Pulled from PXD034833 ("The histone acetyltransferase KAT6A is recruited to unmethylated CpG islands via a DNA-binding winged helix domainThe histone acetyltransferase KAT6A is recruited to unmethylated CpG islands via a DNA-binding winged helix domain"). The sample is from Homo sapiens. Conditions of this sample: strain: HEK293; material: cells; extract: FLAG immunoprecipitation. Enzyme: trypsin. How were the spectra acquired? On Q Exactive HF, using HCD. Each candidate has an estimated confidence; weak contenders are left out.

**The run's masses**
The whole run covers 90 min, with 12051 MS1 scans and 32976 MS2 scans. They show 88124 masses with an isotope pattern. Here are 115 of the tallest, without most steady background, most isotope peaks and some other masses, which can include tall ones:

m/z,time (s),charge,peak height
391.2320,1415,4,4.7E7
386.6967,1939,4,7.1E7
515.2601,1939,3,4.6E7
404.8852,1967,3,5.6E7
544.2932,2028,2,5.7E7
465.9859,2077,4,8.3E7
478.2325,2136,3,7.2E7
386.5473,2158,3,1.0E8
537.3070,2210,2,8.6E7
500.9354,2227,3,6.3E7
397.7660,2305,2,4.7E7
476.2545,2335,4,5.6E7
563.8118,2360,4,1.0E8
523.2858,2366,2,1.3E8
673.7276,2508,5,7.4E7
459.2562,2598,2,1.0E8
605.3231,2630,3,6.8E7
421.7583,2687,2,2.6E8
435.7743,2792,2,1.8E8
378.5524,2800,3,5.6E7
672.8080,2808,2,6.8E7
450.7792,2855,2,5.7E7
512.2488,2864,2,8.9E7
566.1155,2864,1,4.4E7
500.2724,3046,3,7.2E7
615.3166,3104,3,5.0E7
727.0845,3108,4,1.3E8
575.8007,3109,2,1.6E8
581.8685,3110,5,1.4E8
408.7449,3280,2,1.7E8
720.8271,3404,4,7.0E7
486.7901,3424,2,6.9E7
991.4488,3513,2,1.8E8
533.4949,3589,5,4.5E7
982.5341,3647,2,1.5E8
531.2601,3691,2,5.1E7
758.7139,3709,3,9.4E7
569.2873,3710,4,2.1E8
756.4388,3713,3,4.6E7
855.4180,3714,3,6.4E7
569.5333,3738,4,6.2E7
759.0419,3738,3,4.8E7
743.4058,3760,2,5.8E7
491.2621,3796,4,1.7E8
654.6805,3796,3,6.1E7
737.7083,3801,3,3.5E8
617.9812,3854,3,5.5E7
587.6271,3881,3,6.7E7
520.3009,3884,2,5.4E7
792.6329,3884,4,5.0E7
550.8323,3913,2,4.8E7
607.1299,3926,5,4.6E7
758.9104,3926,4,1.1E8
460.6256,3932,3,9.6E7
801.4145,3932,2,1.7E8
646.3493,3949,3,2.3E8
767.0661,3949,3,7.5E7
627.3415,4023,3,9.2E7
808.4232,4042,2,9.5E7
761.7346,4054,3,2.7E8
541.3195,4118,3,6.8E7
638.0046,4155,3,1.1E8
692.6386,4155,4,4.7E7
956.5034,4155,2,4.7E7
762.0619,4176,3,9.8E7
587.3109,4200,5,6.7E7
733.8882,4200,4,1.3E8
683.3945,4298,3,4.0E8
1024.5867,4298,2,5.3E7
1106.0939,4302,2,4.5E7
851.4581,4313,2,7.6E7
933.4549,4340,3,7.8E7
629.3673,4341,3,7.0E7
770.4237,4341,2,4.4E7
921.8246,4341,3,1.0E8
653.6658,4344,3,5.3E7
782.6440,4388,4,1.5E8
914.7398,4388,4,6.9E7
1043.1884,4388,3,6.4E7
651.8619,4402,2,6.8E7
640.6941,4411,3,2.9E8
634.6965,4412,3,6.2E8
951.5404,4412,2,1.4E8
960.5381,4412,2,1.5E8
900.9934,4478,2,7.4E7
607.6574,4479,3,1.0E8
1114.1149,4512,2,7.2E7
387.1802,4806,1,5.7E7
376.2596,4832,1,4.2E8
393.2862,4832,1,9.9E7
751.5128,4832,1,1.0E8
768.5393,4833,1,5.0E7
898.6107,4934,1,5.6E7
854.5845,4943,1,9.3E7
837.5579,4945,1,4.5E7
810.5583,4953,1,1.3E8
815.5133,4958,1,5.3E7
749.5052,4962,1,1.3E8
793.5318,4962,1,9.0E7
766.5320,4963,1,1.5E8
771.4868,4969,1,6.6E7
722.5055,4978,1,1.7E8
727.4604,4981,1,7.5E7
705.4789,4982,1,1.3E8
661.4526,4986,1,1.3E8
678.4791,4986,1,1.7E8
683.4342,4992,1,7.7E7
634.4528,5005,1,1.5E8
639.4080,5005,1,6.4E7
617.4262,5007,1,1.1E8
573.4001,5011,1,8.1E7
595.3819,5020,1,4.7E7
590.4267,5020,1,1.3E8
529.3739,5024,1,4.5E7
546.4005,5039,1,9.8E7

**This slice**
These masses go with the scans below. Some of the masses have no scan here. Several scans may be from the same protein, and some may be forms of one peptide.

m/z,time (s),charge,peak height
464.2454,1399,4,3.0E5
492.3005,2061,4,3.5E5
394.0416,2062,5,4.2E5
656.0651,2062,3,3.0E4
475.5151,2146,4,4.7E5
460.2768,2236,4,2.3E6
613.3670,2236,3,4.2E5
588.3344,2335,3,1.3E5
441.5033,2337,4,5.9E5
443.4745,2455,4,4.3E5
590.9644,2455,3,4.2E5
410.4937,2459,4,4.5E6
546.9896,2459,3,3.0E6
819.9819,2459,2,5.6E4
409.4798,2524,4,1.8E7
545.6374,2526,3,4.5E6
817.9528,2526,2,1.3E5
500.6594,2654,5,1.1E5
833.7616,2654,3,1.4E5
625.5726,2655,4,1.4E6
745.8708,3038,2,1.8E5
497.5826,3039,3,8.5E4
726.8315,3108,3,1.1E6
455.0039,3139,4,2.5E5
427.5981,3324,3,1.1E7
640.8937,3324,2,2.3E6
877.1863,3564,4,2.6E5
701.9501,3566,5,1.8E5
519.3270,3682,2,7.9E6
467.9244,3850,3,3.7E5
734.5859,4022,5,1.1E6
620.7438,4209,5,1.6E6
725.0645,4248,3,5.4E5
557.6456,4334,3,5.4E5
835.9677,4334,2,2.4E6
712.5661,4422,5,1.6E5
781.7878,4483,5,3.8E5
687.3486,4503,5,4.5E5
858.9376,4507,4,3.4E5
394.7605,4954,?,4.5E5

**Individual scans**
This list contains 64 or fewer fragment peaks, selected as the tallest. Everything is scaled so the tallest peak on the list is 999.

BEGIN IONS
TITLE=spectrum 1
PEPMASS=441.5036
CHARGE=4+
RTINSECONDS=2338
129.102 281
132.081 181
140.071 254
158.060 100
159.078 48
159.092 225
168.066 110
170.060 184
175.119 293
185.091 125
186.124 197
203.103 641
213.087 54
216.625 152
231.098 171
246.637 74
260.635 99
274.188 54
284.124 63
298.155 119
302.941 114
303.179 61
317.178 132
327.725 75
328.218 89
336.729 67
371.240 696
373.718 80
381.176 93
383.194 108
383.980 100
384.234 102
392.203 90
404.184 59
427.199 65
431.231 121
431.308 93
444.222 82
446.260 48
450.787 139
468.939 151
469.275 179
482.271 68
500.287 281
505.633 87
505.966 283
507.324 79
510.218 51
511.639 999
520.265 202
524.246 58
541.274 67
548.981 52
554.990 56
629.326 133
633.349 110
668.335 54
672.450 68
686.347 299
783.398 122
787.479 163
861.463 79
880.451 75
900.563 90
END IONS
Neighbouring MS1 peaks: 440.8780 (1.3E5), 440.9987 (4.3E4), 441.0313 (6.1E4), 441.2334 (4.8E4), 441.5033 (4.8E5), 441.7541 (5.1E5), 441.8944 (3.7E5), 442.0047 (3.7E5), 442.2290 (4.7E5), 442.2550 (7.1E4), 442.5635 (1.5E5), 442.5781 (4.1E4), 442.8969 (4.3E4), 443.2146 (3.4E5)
Shortlist:
#1 TEPREHLLDQLKRK	0.99
Peak annotations: y12+++ (511.64), a2 (203.10), y1-H2O (129.10), int(PREH) (520.27), b2 (231.10), y6 (787.48), y7++ (450.79), int(PREHL) (633.35), y12++++ isotope (384.23), y12++++ (383.98), y3 (431.31), y7 (900.56), y5-NH3++ (328.22), y8++ (507.32), y5 (672.45), y5++ (336.73), b2-H2O (213.09)
Apparently also in the isolation window: WKEPPGEEPVR/3 at m/z 441.89, with y1 (175.12), y2 (274.19), y3 (371.24), b3 (444.22), b4 (541.27), y5 (629.33), y6 (686.35), y7 (783.40), y8 (880.45)

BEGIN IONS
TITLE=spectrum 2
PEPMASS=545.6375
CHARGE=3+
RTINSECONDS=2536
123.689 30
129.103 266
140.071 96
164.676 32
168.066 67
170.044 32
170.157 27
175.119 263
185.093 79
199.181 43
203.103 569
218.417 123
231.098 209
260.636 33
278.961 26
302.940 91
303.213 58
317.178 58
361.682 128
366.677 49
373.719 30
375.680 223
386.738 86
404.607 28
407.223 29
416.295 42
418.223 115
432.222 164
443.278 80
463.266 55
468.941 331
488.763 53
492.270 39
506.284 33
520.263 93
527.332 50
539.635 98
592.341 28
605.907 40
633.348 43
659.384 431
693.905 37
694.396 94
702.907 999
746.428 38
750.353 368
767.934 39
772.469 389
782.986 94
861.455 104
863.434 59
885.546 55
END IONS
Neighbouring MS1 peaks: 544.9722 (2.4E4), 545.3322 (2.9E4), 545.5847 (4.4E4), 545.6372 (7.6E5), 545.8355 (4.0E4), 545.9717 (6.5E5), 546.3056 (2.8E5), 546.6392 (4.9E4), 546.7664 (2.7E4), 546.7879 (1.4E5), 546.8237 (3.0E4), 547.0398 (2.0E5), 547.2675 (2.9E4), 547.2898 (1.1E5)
Relative to scan 1, this peptide measures about 128.09 Da lighter. Recurring here: that scan's b2. Moved by the same mass, divided by the ion's charge: scan 1's y3 to 303.21 (y2 here), y6 to 659.38 (y5 here), y7 to 772.47 (y6 here), y7++ to 386.74 (y6++ here), y8++ to 443.28 (y7++ here).
Shortlist:
#1 TEPREHLLDQLKR	0.99
Peak annotations: y11++ (702.91), a2 (203.10), y5 (659.38), y6 (772.47), b6 (750.35), y11+++ (468.94), y1 (175.12), b6++ (375.68), b2 (231.10), b7++ (432.22), precursor-H2O+++ (539.64), y11-NH3++ (694.40), int(PREH) (520.26), y6++ (386.74), y7++ (443.28), b7 (863.43), y2 (303.21), y7 (885.55), b8++ (488.76), y4-NH3 (527.33), b6-H2O++ (366.68), int(PREHL) (633.35), y3 (416.30), int(PREHLL) (746.43), y11-H2O++ (693.91)

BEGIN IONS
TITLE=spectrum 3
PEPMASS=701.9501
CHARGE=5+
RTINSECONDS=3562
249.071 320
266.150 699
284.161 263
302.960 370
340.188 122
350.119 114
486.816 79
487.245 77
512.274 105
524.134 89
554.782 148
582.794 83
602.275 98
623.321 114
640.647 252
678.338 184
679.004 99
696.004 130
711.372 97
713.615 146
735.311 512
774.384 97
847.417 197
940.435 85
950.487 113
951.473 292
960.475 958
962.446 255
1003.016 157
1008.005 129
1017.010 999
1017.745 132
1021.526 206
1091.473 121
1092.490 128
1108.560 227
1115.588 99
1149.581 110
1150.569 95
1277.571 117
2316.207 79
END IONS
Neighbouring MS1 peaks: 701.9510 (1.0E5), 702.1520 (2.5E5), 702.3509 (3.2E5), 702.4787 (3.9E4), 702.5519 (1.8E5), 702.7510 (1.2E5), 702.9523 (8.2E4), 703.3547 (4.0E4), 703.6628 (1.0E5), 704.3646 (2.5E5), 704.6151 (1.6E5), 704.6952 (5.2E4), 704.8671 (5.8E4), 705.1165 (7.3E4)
Shortlist:
#1 VKEEHLDVASPDKASSPELPVSVENIKQETDD	0.90
Peak annotations: b19++ (1017.01), b18++ (960.48), int(PVS-H2O) (266.15), y6 (735.31), y2 (249.07), b18-H2O++ (951.47), int(PVS) (284.16), y8 (962.45), b18+++ (640.65), b10 (1108.56), b9 (1021.53), b16++ (847.42), b19+++ (678.34), b10++ (554.78), b19-H2O++ (1008.01), b3-NH3 (340.19), y9 (1091.47), y11 (1277.57), b5 (623.32), y3 (350.12), b8 (950.49), b22-H2O++ (1149.58)

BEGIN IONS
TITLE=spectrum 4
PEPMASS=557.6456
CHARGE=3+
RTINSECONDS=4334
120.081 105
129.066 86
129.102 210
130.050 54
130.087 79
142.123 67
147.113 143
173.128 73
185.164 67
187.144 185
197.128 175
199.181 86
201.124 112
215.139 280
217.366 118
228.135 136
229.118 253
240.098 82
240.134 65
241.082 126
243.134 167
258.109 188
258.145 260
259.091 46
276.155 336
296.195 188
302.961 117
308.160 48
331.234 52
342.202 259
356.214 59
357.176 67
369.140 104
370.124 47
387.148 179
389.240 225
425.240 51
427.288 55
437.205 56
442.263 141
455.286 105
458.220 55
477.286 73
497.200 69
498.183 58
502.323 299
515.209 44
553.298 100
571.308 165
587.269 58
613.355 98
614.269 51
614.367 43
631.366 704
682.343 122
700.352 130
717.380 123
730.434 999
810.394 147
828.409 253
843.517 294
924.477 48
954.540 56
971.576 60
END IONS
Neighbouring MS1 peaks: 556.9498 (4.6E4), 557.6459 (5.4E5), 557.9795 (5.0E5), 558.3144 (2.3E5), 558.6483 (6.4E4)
Shortlist:
#1 LTVQEEQIVELIEK	0.99
Peak annotations: y6 (730.43), y5 (631.37), y2 (276.16), y4 (502.32), y7 (843.52), b2 (215.14), y2-H2O (258.15), int(IVE) (342.20), int(VE) (229.12), b7 (828.41), y3 (389.24), y1-H2O (129.10), b3-H2O (296.20), int(QE) (258.11), a2 (187.14), int(QEE) (387.15), b2-H2O (197.13), int(EL) (243.13), b5 (571.31), b7-H2O (810.39), y1 (147.11), b4 (442.26), int(VQ) (228.14), b6 (700.35), int(EE-H2O) (241.08), b6-H2O (682.34), int(TV) (201.12), int(IVEL) (455.29), int(QEE-H2O) (369.14), b5-H2O (553.30), y5-H2O (613.36), int(QE-H2O) (240.10), y1-NH3 (130.09), y8-H2O++ (477.29), int(TV-CO) (173.13), int(VQE) (357.18), y8 (971.58), int(TVQE) (458.22), b4-NH3 (425.24), int(EE) (259.09), int(QEEQ) (515.21)

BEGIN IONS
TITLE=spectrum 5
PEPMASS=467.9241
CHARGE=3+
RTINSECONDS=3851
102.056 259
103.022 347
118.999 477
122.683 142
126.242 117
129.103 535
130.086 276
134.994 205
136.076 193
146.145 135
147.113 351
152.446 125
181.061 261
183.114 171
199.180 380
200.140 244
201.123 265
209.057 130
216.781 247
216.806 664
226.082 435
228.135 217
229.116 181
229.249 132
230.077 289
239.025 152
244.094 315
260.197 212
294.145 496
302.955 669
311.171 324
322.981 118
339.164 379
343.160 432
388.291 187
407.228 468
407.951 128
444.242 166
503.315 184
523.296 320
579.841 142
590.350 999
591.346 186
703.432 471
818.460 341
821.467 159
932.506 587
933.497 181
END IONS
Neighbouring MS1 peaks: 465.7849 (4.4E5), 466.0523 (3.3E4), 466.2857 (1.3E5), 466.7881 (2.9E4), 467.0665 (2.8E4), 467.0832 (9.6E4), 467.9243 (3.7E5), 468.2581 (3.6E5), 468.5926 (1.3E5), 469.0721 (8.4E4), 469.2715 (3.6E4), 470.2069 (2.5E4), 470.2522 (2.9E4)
Shortlist:
#1 ENIINDLSDKLK	0.99
Peak annotations: y5 (590.35), y8 (932.51), y1-H2O (129.10), y6 (703.43), b2-H2O (226.08), int(IND) (343.16), b3-H2O (339.16), y1 (147.11), y7 (818.46), y9++ (523.30), b2 (244.09), y1-NH3 (130.09), a1 (102.06), y2 (260.20), y3 (388.29), y4 (503.32), int(LSDK) (444.24), y10++ (579.84)

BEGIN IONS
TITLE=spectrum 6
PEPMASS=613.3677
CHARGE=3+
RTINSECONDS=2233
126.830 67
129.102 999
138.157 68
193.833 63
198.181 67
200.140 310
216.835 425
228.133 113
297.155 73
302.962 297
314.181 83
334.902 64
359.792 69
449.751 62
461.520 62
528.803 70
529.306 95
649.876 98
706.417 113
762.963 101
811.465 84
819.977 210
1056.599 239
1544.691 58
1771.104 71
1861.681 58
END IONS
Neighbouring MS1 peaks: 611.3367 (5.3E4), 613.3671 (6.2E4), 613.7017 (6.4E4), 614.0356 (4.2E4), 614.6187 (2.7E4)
Shortlist:
#1 AKNILNKPEVNQKLTK	0.90
Peak annotations: y1-H2O (129.10), b2 (200.14), y9 (1056.60), y14++ (819.98), y12++ (706.42), y13++ (762.96), y11++ (649.88), y14-NH3++ (811.47), b3 (314.18), b3-NH3 (297.16), y9++ (528.80)

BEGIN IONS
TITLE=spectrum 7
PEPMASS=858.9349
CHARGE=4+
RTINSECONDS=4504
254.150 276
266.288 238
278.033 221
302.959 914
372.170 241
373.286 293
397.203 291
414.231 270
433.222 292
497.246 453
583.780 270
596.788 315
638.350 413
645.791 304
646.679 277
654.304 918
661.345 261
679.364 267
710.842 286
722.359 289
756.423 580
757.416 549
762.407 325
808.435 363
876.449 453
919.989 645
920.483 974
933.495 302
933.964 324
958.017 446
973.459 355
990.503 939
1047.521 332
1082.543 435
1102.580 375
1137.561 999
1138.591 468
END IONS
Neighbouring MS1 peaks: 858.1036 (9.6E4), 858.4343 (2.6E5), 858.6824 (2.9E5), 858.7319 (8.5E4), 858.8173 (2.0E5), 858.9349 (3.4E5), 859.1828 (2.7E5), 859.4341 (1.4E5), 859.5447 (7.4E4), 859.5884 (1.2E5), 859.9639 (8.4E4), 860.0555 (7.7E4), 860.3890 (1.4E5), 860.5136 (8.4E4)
Shortlist:
#1 KAVDQHNAEAQDIFGKNLNSLFNNMEELIK isolated at M+2	0.90
Peak annotations: y9 (1137.56), y8 (990.50), b12++ (654.30), b21-H2O++ (1138.59), b9++ (497.25), y7 (876.45), b20-NH3++ (1082.54), y8-NH3 (973.46), b19++ (1047.52), y6 (762.41), b17++ (933.96), b11++ (596.79), b12-NH3++ (645.79), y3 (373.29), b7++ (397.20), b13++ (710.84), b4 (414.23), b6 (679.36), b6-H2O (661.35)

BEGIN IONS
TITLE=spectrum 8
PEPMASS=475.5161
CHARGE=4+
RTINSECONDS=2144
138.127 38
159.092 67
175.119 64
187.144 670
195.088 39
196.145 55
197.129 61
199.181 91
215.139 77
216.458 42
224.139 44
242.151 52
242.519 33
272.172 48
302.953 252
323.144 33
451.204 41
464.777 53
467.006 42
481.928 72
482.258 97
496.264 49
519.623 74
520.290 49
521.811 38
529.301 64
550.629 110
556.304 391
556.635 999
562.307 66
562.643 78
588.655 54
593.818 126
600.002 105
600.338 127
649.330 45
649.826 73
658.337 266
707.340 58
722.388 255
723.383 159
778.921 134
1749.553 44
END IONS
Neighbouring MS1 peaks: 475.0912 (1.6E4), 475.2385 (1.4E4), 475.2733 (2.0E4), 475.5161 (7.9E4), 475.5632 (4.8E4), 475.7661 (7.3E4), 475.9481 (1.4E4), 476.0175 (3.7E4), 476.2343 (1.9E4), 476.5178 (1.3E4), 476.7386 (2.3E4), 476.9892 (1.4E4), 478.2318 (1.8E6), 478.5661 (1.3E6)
Shortlist:
#1 TLQLKEEENKRLNQR	0.99
Peak annotations: a2 (187.14), y10++ (658.34), y11++ (722.39), y14+++ isotope (600.34), y9++ (593.82), y14+++ (600.00), y11+++ isotope (482.26), y13+++ isotope (562.64), b2 (215.14), y12+++ (519.62), y10-NH3++ (649.83), y11+++ (481.93), y13+++ (562.31), y8++ (529.30), y1 (175.12), b2-H2O (197.13), y7++ (464.78), int(LQ) (242.15), y8-H2O++ (520.29), y6+++ (272.17), y10-H2O++ (649.33)

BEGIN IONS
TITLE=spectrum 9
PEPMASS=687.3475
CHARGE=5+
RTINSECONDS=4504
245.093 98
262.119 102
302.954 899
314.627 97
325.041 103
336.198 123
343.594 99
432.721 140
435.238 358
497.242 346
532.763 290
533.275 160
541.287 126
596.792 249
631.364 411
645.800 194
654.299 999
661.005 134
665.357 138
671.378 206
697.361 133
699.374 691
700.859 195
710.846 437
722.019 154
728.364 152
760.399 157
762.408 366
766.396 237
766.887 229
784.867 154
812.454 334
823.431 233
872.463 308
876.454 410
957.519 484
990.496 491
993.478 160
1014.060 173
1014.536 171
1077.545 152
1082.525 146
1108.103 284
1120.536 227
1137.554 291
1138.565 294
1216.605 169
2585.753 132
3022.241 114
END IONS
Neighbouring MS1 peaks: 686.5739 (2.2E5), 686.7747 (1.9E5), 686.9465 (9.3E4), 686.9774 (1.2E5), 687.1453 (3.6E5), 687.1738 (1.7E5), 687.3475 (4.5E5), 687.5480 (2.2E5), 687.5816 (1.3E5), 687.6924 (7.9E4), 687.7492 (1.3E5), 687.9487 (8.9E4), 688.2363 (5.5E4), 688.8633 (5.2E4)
Shortlist:
#1 KAVDQHNAEAQDIFGKNLNSLFNNMEELIK isolated at M+2	0.75
#2 KAVDQHNAEAQDIFGKN[+0.9840]LNSLFNNMEELIK isolated at M+1	0.05
#3 KAVDQHNAEAQDIFGKNLN[+0.9840]SLFNNMEELIK isolated at M+1	0.05
The extra dalton could be deamidation or an isotope peak.
Peak annotations under the best match: b12++ (654.30), y8 (990.50), b13++ (710.85), y5 (631.36), y7 (876.45), y6 (762.41), b9++ (497.24), b21-H2O++ (1138.57), y9 (1137.55), b10++ (532.76), b11++ (596.79), y9-NH3 (1120.54), b12-NH3++ (645.80), b9 (993.48), b20-NH3++ (1082.53), b8++ (432.72), int(FN) (262.12)

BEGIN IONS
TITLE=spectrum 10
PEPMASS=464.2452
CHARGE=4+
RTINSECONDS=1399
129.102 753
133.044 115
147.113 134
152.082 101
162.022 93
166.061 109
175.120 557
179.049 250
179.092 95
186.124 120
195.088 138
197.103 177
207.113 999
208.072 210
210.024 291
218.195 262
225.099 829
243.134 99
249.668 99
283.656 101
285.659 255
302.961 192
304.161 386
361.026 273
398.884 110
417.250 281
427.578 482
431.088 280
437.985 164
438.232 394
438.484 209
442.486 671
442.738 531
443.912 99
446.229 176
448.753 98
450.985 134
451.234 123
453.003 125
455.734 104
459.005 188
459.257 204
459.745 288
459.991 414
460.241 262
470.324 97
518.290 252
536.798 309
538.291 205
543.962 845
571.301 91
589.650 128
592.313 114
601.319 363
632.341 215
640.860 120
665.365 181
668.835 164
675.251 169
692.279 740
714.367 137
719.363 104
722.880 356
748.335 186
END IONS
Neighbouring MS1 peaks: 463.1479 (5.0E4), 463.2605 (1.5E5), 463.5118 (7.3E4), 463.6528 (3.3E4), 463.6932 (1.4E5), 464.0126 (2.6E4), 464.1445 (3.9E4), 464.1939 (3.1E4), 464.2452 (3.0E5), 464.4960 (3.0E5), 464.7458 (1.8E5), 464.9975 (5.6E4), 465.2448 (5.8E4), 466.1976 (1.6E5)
Shortlist:
#1 SHGKDKENRGINTLER	0.99
Peak annotations: y14+++ (543.96), b2 (225.10), y15++++ (442.49), y1 (175.12), y15++++ isotope (442.74), precursor-NH3++++ (459.99), y2 (304.16), y10++ (601.32), y12++ (722.88), y9++ (536.80), precursor-H2O++++ (459.75), y3 (417.25), precursor-NH3++++ isotope (460.24), y4 (518.29), y5 (632.34), y11++ (665.37), a2 (197.10), b12+++ (446.23), b12++ (668.84), y12-NH3++ (714.37), y15+++ (589.65), y10-H2O++ (592.31), b13++ (719.36), y11+++ (443.91)

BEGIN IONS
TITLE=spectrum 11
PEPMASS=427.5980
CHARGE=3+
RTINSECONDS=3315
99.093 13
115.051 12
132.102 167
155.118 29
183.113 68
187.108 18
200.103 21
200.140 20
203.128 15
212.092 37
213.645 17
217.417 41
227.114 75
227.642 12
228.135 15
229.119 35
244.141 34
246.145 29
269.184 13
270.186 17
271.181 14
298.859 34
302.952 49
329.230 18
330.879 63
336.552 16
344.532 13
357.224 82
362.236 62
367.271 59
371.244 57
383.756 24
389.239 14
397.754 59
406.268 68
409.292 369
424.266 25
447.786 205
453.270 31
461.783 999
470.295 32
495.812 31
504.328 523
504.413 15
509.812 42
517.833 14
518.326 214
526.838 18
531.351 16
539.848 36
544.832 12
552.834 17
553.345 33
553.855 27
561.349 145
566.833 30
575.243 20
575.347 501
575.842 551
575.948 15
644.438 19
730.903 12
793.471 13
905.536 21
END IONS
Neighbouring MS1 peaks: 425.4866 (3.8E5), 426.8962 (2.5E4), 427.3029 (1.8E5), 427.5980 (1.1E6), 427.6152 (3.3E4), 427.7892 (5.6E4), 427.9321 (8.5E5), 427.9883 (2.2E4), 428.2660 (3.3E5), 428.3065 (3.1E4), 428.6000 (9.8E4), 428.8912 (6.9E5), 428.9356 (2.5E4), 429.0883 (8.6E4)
Shortlist:
#1 SRLPLRAQINL	0.99
Peak annotations: b8++ (461.78), b10++ (575.35), b9++ (518.33), y1 (132.10), b3 (357.22), b2-NH3 (227.11), b6++ (362.24), b7++ (397.75), b9-NH3++ (509.81), y2-NH3 (229.12), b2 (244.14), b8-NH3++ (453.27), b10-NH3++ (566.83), y2 (246.15), int(AQ) (200.10), b8-NH3 (905.54), a3 (329.23), y2-H2O (228.14), b7-NH3++ (389.24), b4++ (227.64)

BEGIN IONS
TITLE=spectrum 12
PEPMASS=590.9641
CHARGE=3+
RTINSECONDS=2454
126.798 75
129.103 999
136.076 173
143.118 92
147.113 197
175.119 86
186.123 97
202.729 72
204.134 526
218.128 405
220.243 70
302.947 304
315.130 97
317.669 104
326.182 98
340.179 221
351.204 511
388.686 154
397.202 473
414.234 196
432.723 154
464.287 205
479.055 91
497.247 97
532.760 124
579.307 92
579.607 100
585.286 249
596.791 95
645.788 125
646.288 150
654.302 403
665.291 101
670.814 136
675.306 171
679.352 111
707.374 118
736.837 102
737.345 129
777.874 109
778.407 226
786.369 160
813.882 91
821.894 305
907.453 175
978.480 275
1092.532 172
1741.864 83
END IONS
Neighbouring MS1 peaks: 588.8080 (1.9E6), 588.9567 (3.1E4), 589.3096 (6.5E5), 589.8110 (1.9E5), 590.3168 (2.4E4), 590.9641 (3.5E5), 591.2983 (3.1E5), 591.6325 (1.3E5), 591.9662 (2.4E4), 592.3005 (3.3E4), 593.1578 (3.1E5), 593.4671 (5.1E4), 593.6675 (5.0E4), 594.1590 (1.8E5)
Shortlist:
#1 KAVDQHNAEAQDIFGK	0.99
Peak annotations: y1-H2O (129.10), y2 (204.13), y3 (351.20), b7++ (397.20), b12++ (654.30), y15++ (821.89), y9 (978.48), precursor-NH3+++ (585.29), y7 (778.41), b6++ (340.18), y4 (464.29), y1 (147.11), b4 (414.23), y8 (907.45), y10 (1092.53), y14++ (786.37), b7-NH3++ (388.69), b8++ (432.72), b12-NH3++ isotope (646.29), y12-NH3++ (670.81), y13++ isotope (737.35), b12-NH3++ (645.79), b10++ (532.76), y6 (707.37), b6 (679.35), y14-NH3++ (777.87), y13++ (736.84), int(NAE) (315.13), y2-H2O (186.12), b9++ (497.25), b11++ (596.79), y5 (579.31)

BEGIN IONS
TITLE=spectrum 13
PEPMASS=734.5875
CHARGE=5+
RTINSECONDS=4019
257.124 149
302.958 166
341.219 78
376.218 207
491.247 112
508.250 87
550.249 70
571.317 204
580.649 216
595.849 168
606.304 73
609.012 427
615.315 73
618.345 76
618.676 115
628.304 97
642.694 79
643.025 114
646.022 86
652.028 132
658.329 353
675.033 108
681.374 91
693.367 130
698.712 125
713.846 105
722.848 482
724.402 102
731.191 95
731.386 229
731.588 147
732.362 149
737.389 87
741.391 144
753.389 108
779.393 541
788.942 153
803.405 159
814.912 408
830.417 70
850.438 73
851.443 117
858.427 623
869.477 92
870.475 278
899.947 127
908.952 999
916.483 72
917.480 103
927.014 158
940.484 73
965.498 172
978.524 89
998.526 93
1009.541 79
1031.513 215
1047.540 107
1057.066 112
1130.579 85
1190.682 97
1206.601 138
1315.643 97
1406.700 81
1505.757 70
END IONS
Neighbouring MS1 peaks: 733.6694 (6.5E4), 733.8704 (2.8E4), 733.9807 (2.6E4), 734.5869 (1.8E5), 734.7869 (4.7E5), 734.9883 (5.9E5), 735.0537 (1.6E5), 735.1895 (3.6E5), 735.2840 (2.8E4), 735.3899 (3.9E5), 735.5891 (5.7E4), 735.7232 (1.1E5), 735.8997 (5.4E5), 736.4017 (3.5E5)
Shortlist:
#1 HLQETKLQLVKEEYITSALESTEEKLHDAASK	0.99
Peak annotations: y17++ (908.95), y16++ (858.43), y14++ (779.39), y13++ (722.85), y15++ (814.91), y12++ (658.33), b14++ (870.48), precursor-NH3^5 isotope (731.39), b14+++ (580.65), y4 (376.22), y18++ (965.50), b10++ (595.85), b15++ (927.01), b13++ (788.94), precursor-NH3^5 2nd isotope (731.59), y7 (741.39), b16+++ (652.03), y17-H2O++ (899.95), b15+++ isotope (618.68), y5 (491.25), y13-H2O++ (713.85), b10 (1190.68), y12 (1315.64), y6 (628.30), precursor-NH3^5 (731.19), y9 (998.53), y8 (869.48), b6 (737.39), b4 (508.25), int(QLV) (341.22), b15+++ (618.35), y17+++ (606.30), y25+++ (940.48), int(KEEY) (550.25)

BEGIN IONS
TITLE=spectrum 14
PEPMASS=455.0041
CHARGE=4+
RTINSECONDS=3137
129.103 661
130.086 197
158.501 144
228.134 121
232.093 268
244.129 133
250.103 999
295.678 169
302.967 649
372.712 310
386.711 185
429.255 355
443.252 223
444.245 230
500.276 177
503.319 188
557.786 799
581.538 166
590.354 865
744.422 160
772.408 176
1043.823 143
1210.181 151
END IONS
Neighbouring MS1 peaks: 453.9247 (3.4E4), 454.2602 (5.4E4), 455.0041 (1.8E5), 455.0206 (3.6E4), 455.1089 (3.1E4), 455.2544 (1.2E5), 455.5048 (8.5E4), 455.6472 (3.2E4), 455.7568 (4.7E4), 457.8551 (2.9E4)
Shortlist:
#1 MRKENIINDLSDKLK	0.90
Peak annotations: y5 (590.35), b9++ (557.79), y1-H2O (129.10), int(LSDK) (444.25), b7++ (443.25), y1-NH3 (130.09), y4 (503.32), b6++ (386.71), b8++ (500.28), b6 (772.41), y5++ (295.68), a6 (744.42)

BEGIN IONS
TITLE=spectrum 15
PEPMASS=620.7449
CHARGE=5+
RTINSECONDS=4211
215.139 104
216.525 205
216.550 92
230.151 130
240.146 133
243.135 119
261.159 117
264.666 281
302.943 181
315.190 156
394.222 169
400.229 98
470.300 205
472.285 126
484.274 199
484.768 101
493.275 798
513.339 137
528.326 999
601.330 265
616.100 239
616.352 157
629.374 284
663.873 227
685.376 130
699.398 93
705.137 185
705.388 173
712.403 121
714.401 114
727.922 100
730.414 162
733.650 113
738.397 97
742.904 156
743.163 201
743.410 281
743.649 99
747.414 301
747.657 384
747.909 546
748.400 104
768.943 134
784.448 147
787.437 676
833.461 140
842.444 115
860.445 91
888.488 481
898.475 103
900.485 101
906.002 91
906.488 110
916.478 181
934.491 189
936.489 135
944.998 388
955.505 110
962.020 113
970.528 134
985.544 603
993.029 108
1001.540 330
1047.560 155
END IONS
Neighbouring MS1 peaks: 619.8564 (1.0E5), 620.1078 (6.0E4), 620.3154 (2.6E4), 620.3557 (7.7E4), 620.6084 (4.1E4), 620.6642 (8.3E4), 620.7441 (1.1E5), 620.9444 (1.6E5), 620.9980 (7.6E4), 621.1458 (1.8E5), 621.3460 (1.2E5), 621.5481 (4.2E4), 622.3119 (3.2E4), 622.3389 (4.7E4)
Shortlist:
#1 IGLTKLNC[+57.0215]FLEQDLKLDIPTGTTPQRK	0.99
Peak annotations: y4 (528.33), y9++ (493.28), y7 (787.44), y9 (985.54), y8 (888.49), b17++ (1001.54), y5 (629.37), y4++ (264.67), y12++ (663.87), int(DLKL) (470.30), y9-H2O++ (484.27), y7++ (394.22), y6 (730.41), y5++ (315.19), b9 (1047.56), y15-NH3++ (833.46), b5 (513.34), y17++ (970.53), int(TK) (230.15), y6-H2O (712.40), int(LE) (243.14), int(FL) (261.16), y17-NH3++ (962.02), b17-NH3++ (993.03), int(LT) (215.14), y9-NH3++ (484.77), b8 (900.49), y13++ (727.92), y16++ (906.00)

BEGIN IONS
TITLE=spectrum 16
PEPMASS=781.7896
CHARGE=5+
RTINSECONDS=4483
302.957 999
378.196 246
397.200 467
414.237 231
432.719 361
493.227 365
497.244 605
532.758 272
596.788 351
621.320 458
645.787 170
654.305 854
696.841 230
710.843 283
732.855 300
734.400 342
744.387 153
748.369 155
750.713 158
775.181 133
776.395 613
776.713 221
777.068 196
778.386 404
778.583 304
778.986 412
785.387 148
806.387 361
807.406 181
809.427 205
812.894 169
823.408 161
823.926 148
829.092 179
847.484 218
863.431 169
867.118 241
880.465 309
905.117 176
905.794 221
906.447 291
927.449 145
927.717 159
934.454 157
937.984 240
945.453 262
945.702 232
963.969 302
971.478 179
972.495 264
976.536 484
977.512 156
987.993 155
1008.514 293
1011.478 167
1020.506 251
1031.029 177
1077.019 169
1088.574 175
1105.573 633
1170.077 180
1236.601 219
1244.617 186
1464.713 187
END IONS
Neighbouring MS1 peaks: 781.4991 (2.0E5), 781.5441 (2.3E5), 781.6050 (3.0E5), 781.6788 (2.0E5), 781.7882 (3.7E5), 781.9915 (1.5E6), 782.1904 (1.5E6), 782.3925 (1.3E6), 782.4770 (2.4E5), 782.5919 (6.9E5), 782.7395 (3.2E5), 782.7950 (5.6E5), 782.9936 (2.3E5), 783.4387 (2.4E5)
Compared with scan 12, this peptide measures about 2134.04 Da heavier. The peaks in common include scan 12's b4, b7++, b8++, b9++, b10++, b11++ and b12++.
Shortlist:
#1 KAVDQHNAEAQDIFGKNLNSLFNNMEELIKDGSSK	0.99
Peak annotations: b12++ (654.31), y10 (1105.57), b9++ (497.24), y9 (976.54), b7++ (397.20), y6 (621.32), precursor-NH3^5 (778.39), y5 (493.23), b8++ (432.72), y14++ (806.39), b11++ (596.79), y7 (734.40), precursor-NH3^5 isotope (778.58), y13++ (732.86), y16++ (906.45), b13++ (710.84), b10++ (532.76), y4 (378.20), b4 (414.24), y11 (1236.60), y8 (847.48), y13 (1464.71), y22+++ (829.09), y26+++ (971.48), y24+++ (905.12), b12-NH3++ (645.79), y19++ (1077.02), b15++ (812.89), y18-NH3++ (1011.48)

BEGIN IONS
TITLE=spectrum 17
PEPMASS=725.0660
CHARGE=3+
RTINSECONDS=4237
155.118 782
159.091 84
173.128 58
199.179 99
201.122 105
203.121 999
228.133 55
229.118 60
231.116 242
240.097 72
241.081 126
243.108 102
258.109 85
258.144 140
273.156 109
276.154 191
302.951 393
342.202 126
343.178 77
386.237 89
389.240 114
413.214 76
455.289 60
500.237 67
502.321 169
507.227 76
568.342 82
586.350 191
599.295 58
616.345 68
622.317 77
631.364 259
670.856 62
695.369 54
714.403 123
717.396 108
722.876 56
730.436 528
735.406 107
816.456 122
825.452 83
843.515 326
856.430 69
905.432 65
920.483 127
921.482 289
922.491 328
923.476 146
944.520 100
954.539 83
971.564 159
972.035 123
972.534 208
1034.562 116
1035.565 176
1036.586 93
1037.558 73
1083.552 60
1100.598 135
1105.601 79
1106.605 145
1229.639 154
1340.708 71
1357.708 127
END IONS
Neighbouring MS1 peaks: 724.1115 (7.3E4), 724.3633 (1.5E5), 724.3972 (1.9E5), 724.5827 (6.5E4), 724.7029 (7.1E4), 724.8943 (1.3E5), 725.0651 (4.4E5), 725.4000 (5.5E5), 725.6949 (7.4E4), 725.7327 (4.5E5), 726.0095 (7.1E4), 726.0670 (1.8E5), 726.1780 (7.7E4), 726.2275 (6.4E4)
Compared with scan 4, this peptide measures about 502.26 Da heavier. Shared peaks include scan 4's y2, y3, y4, y5, y6, y7 and y8. Shifted by that mass: scan 4's b2 to 717.40 (b7 here), b4 to 944.52 (b9 here).
Shortlist:
#1 VMSGKLTVQEEQIVELIEK	0.99
Peak annotations: a2 (203.12), y6 (730.44), y7 (843.52), y5 (631.36), b2 (231.12), y17++ isotope (972.53), y2 (276.15), y4 (502.32), y8 (971.56), y10 (1229.64), y2-H2O (258.14), y9 (1100.60), y11 (1357.71), int(IVE) (342.20), y17++ (972.04), b8 (816.46), y3 (389.24), int(SGK) (273.16), b7 (717.40), int(TV) (201.12), b9 (944.52), int(SGKL) (386.24), int(QE) (258.11), y8-NH3 (954.54), y18++ (1037.56), int(QE-H2O) (240.10), y11-NH3 (1340.71), b6 (616.35), int(EEQI) (500.24), y11-NH3++ (670.86), int(VE) (229.12), int(TV-CO) (173.13), int(VQ) (228.13)

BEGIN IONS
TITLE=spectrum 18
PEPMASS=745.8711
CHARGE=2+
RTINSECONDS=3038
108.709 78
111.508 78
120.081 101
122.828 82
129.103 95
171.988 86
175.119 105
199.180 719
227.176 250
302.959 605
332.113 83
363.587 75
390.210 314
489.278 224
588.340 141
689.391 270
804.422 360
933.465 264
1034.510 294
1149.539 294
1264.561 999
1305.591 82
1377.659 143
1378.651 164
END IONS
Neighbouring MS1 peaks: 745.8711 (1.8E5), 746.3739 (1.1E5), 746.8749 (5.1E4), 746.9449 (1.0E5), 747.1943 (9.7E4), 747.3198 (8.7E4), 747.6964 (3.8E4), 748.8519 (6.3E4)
Shortlist:
#1 ILDDTEDTVVSQR	0.99
Peak annotations: y11 (1264.56), a2 (199.18), y7 (804.42), y3 (390.21), y9 (1034.51), y10 (1149.54), y6 (689.39), y8 (933.47), b2 (227.18), y4 (489.28), y12 isotope (1378.65), y12 (1377.66), y1 (175.12)

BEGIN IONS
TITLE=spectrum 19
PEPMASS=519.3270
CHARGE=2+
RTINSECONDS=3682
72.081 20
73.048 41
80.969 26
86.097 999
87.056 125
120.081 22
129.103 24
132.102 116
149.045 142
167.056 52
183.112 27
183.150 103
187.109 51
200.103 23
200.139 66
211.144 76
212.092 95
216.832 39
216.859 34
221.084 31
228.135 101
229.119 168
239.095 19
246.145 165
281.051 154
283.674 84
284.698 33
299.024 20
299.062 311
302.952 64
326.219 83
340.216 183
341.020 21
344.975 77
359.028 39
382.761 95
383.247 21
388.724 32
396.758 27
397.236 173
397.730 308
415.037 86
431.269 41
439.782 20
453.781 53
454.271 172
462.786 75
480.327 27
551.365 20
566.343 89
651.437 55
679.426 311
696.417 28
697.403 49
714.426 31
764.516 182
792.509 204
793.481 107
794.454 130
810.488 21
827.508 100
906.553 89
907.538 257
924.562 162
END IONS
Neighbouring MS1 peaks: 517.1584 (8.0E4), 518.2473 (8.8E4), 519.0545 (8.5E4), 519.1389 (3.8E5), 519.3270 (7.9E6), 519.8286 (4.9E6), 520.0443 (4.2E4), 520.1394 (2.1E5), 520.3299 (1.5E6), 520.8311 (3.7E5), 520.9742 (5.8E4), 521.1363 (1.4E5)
Against scan 11, the neutral mass is about 243.13 Da lighter. Recurring here: scan 11's y1 and y2. Moved by the same mass, divided by the ion's charge: that scan's b8++ to 340.22 (b6++ here), b9++ to 396.76 (b7++ here), b10++ to 453.78 (b8++ here).
Shortlist:
#1 LPLRAQINL	0.99
Peak annotations: immonium L/I (86.10), b6 (679.43), y8-NH3 (907.54), b7 (792.51), b6++ (340.22), a7 (764.52), y8-NH3++ (454.27), y2-NH3 (229.12), y2 (246.15), y8 (924.56), immonium N (87.06), y1 (132.10), a2 (183.15), y2-H2O (228.14), y7 (827.51), int(PLRAQ) (566.34), b8 (906.55), b2 (211.14), y8++ (462.79), b8++ (453.78), y6-NH3 (697.40), y6 (714.43), b7++ (396.76), b4 (480.33), int(AQ) (200.10), y7-NH3 (810.49), b5 (551.37)

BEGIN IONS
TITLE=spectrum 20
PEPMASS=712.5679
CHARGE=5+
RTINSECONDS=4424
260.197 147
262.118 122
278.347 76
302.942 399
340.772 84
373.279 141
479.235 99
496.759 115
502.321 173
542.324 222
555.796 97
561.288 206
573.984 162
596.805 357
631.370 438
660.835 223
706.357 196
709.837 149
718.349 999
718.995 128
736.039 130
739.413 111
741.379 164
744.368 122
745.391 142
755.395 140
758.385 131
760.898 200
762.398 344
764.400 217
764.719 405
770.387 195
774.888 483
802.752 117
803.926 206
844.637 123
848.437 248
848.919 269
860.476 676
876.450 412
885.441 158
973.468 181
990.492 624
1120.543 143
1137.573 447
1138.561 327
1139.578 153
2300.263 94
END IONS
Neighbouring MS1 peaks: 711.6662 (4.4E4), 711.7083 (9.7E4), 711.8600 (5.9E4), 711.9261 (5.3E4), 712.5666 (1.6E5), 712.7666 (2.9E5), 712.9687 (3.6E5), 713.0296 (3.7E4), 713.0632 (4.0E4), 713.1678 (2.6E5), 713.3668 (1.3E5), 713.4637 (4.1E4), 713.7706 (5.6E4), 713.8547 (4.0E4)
Shortlist:
#1 KKAVDQHNAEAQDIFGKNLNSLFNNMEELIK	0.99
Peak annotations: b13++ (718.35), y8 (990.49), b14++ (774.89), y9 (1137.57), y5 (631.37), y7 (876.45), b11++ (596.81), y6 (762.40), b15++ (848.44), b12++ (660.84), b5 (542.32), b10++ (561.29), b21+++ (770.39), y8-NH3 (973.47), y4 (502.32), b20+++ (741.38), b13-NH3++ (709.84), y2 (260.20), y9-NH3 (1120.54), y3 (373.28), int(FN) (262.12), b9++ (496.76), b13+++ (479.24)

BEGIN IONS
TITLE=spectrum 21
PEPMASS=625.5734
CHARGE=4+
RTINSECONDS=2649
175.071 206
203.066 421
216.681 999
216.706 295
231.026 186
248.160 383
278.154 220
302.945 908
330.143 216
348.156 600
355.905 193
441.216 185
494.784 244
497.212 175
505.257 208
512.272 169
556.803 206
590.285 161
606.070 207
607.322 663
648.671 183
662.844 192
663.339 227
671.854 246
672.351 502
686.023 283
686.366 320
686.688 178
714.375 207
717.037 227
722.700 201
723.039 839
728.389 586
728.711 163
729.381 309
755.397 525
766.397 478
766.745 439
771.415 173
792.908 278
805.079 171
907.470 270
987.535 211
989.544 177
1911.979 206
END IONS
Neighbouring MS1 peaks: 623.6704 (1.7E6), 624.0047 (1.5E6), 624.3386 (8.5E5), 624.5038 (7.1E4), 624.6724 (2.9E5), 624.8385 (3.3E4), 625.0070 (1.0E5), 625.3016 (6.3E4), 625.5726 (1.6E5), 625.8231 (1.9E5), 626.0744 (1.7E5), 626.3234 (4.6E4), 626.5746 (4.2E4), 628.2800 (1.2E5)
Shortlist:
#1 SDLQNKTQELETTQKHLQETK	0.99
Peak annotations: y10++ (607.32), y12++ (728.39), y6 (755.40), y19+++ (766.40), b2 (203.07), y2 (248.16), y17+++ (686.02), y13++ (792.91), y15++ (907.47), y11++ (671.85), y11-NH3++ (663.34), y4 (505.26), y9++ (556.80), a2 (175.07), y11-H2O++ (662.84), y18+++ (728.71)

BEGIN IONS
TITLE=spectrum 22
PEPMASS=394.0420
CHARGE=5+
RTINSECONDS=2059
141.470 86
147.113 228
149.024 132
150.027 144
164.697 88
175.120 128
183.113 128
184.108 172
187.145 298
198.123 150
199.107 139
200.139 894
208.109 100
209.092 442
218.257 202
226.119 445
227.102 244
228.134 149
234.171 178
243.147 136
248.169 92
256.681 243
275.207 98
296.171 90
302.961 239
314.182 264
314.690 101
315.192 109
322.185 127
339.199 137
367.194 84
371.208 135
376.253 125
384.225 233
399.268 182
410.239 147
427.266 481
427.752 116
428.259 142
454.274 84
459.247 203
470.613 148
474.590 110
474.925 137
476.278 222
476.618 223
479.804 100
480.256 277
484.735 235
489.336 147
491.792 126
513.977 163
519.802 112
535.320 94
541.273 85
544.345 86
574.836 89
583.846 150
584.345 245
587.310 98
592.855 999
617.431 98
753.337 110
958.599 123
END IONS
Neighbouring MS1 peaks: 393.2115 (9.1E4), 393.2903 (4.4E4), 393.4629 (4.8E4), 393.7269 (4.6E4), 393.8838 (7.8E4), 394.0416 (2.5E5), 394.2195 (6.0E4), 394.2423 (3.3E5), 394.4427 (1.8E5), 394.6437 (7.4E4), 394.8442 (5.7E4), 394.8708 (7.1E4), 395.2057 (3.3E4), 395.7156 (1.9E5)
Compared with scan 6, the neutral mass is about 128.09 Da heavier. Recurring here: that scan's b2 and b3. Moved by the same mass, divided by the ion's charge: that scan's y9++ to 592.86 (y10++ here).
Shortlist:
#1 AKNILNKPEVNQKLTKK	0.99
Peak annotations: y10++ (592.86), b2 (200.14), b4 (427.27), b3 (314.18), y10-NH3++ (584.35), y1 (147.11), y12+++ (476.28), a4 (399.27), y13+++ (513.98), y10-H2O++ (583.85), b4-NH3 (410.24), y4 (489.34), b2-NH3 (183.11), y3 (376.25), y8 (958.60), y8++ (479.80), y5 (617.43), y2 (275.21), y9-H2O++ (535.32), b3-H2O (296.17)

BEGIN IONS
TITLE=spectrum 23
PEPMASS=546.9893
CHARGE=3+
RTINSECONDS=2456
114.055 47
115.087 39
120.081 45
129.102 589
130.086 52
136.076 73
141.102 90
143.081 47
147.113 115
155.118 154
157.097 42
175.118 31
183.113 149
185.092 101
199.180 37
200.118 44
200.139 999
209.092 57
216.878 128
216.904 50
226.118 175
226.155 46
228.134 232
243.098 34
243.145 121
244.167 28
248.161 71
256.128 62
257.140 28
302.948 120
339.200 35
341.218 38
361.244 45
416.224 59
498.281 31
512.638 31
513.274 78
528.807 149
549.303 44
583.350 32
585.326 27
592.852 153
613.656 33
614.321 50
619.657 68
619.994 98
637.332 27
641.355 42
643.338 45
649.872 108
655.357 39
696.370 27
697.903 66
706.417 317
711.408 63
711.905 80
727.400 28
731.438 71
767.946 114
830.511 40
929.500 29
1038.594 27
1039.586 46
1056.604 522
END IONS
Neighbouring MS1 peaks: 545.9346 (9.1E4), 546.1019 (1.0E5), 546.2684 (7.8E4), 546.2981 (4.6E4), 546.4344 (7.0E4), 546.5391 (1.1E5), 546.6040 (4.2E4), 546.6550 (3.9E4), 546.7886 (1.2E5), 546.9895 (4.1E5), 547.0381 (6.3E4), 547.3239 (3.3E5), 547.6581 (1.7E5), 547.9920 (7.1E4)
Relative to scan 6, the neutral mass is about 199.14 Da lighter. Recurring here: scan 6's y9, y9++, y11++ and y12++.
Shortlist:
#1 NILNKPEVNQKLTK	0.99
Peak annotations: a2 (200.14), y1-H2O (129.10), y9 (1056.60), y12++ (706.42), b2 (228.13), y10++ (592.85), y9++ (528.81), int(NK) (243.15), y1 (147.11), y11++ (649.87), y2 (248.16), y6 (731.44), y12-NH3++ (697.90), y1-NH3 (130.09), y9-NH3 (1039.59), int(KP) (226.16), y3 (361.24), y11-NH3++ (641.36), y7 (830.51), b3 (341.22), b5 (583.35), y9-H2O (1038.59), int(PEVNQK) (696.37)

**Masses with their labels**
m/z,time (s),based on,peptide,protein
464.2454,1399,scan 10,SHGKDKENRGINTLER,KIF11
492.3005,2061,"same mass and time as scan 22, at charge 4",AKNILNKPEVNQKLTKK,KIF11
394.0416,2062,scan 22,AKNILNKPEVNQKLTKK,KIF11
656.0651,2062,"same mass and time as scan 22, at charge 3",AKNILNKPEVNQKLTKK,KIF11
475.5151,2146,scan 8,TLQLKEEENKRLNQR,RB1CC1
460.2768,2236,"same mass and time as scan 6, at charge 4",AKNILNKPEVNQKLTK,KIF11
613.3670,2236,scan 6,AKNILNKPEVNQKLTK,KIF11
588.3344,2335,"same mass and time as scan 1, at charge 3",TEPREHLLDQLKRK,KIF11
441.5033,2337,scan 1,TEPREHLLDQLKRK,KIF11
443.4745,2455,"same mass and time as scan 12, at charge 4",KAVDQHNAEAQDIFGK,KIF11
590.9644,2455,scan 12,KAVDQHNAEAQDIFGK,KIF11
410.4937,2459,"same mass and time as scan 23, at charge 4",NILNKPEVNQKLTK,KIF11
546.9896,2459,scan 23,NILNKPEVNQKLTK,KIF11
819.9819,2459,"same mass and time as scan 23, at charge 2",NILNKPEVNQKLTK,KIF11
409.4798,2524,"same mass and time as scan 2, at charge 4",TEPREHLLDQLKR,KIF11
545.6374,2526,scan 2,TEPREHLLDQLKR,KIF11
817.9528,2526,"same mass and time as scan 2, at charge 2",TEPREHLLDQLKR,KIF11
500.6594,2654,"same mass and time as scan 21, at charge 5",SDLQNKTQELETTQKHLQETK,KIF11
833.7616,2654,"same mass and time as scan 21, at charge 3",SDLQNKTQELETTQKHLQETK,KIF11
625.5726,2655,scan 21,SDLQNKTQELETTQKHLQETK,KIF11
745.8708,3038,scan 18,ILDDTEDTVVSQR,RBM34
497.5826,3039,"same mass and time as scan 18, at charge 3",ILDDTEDTVVSQR,RBM34
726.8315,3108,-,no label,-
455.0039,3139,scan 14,MRKENIINDLSDKLK,RB1CC1
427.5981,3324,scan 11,SRLPLRAQINL,KIF11
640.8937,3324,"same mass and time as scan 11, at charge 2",SRLPLRAQINL,KIF11
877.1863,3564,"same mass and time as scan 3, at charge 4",VKEEHLDVASPDKASSPELPVSVENIKQETDD,L3MBTL2
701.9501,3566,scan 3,VKEEHLDVASPDKASSPELPVSVENIKQETDD,L3MBTL2
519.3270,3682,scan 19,LPLRAQINL,KIF11
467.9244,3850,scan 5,ENIINDLSDKLK,RB1CC1
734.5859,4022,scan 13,HLQETKLQLVKEEYITSALESTEEKLHDAASK,KIF11
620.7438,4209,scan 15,IGLTKLNC[+57.0215]FLEQDLKLDIPTGTTPQRK,KIF11
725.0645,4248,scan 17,VMSGKLTVQEEQIVELIEK,KIF11
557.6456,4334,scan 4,LTVQEEQIVELIEK,KIF11
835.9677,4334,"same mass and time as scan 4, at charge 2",LTVQEEQIVELIEK,KIF11
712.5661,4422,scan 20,KKAVDQHNAEAQDIFGKNLNSLFNNMEELIK,KIF11
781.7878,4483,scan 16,KAVDQHNAEAQDIFGKNLNSLFNNMEELIKDGSSK,KIF11
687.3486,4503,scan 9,KAVDQHNAEAQDIFGKNLNSLFNNMEELIK isolated at M+2 (uncertain),KIF11
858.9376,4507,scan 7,KAVDQHNAEAQDIFGKNLNSLFNNMEELIK isolated at M+2,KIF11
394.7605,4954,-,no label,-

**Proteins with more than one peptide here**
- Scans 1, 2, 4, 6, 7, 9, 10, 11, 12, 13, 15, 16, 17, 19, 20, 21, 22 and 23: 17 peptides of Kinesin-like protein KIF11 (KIF11, P52732). These scans cover residues 356-372, 407-425, 452-498, 520-555, 904-930, 941-954, 1017-1032 and 1046-1056 of its 1056 residues.
- Scans 5, 8 and 14: 3 peptides of RB1-inducible coiled-coil protein 1 (RB1CC1, Q8TDY2). These scans cover residues 1341-1355 and 1465-1479 of its 1594 residues.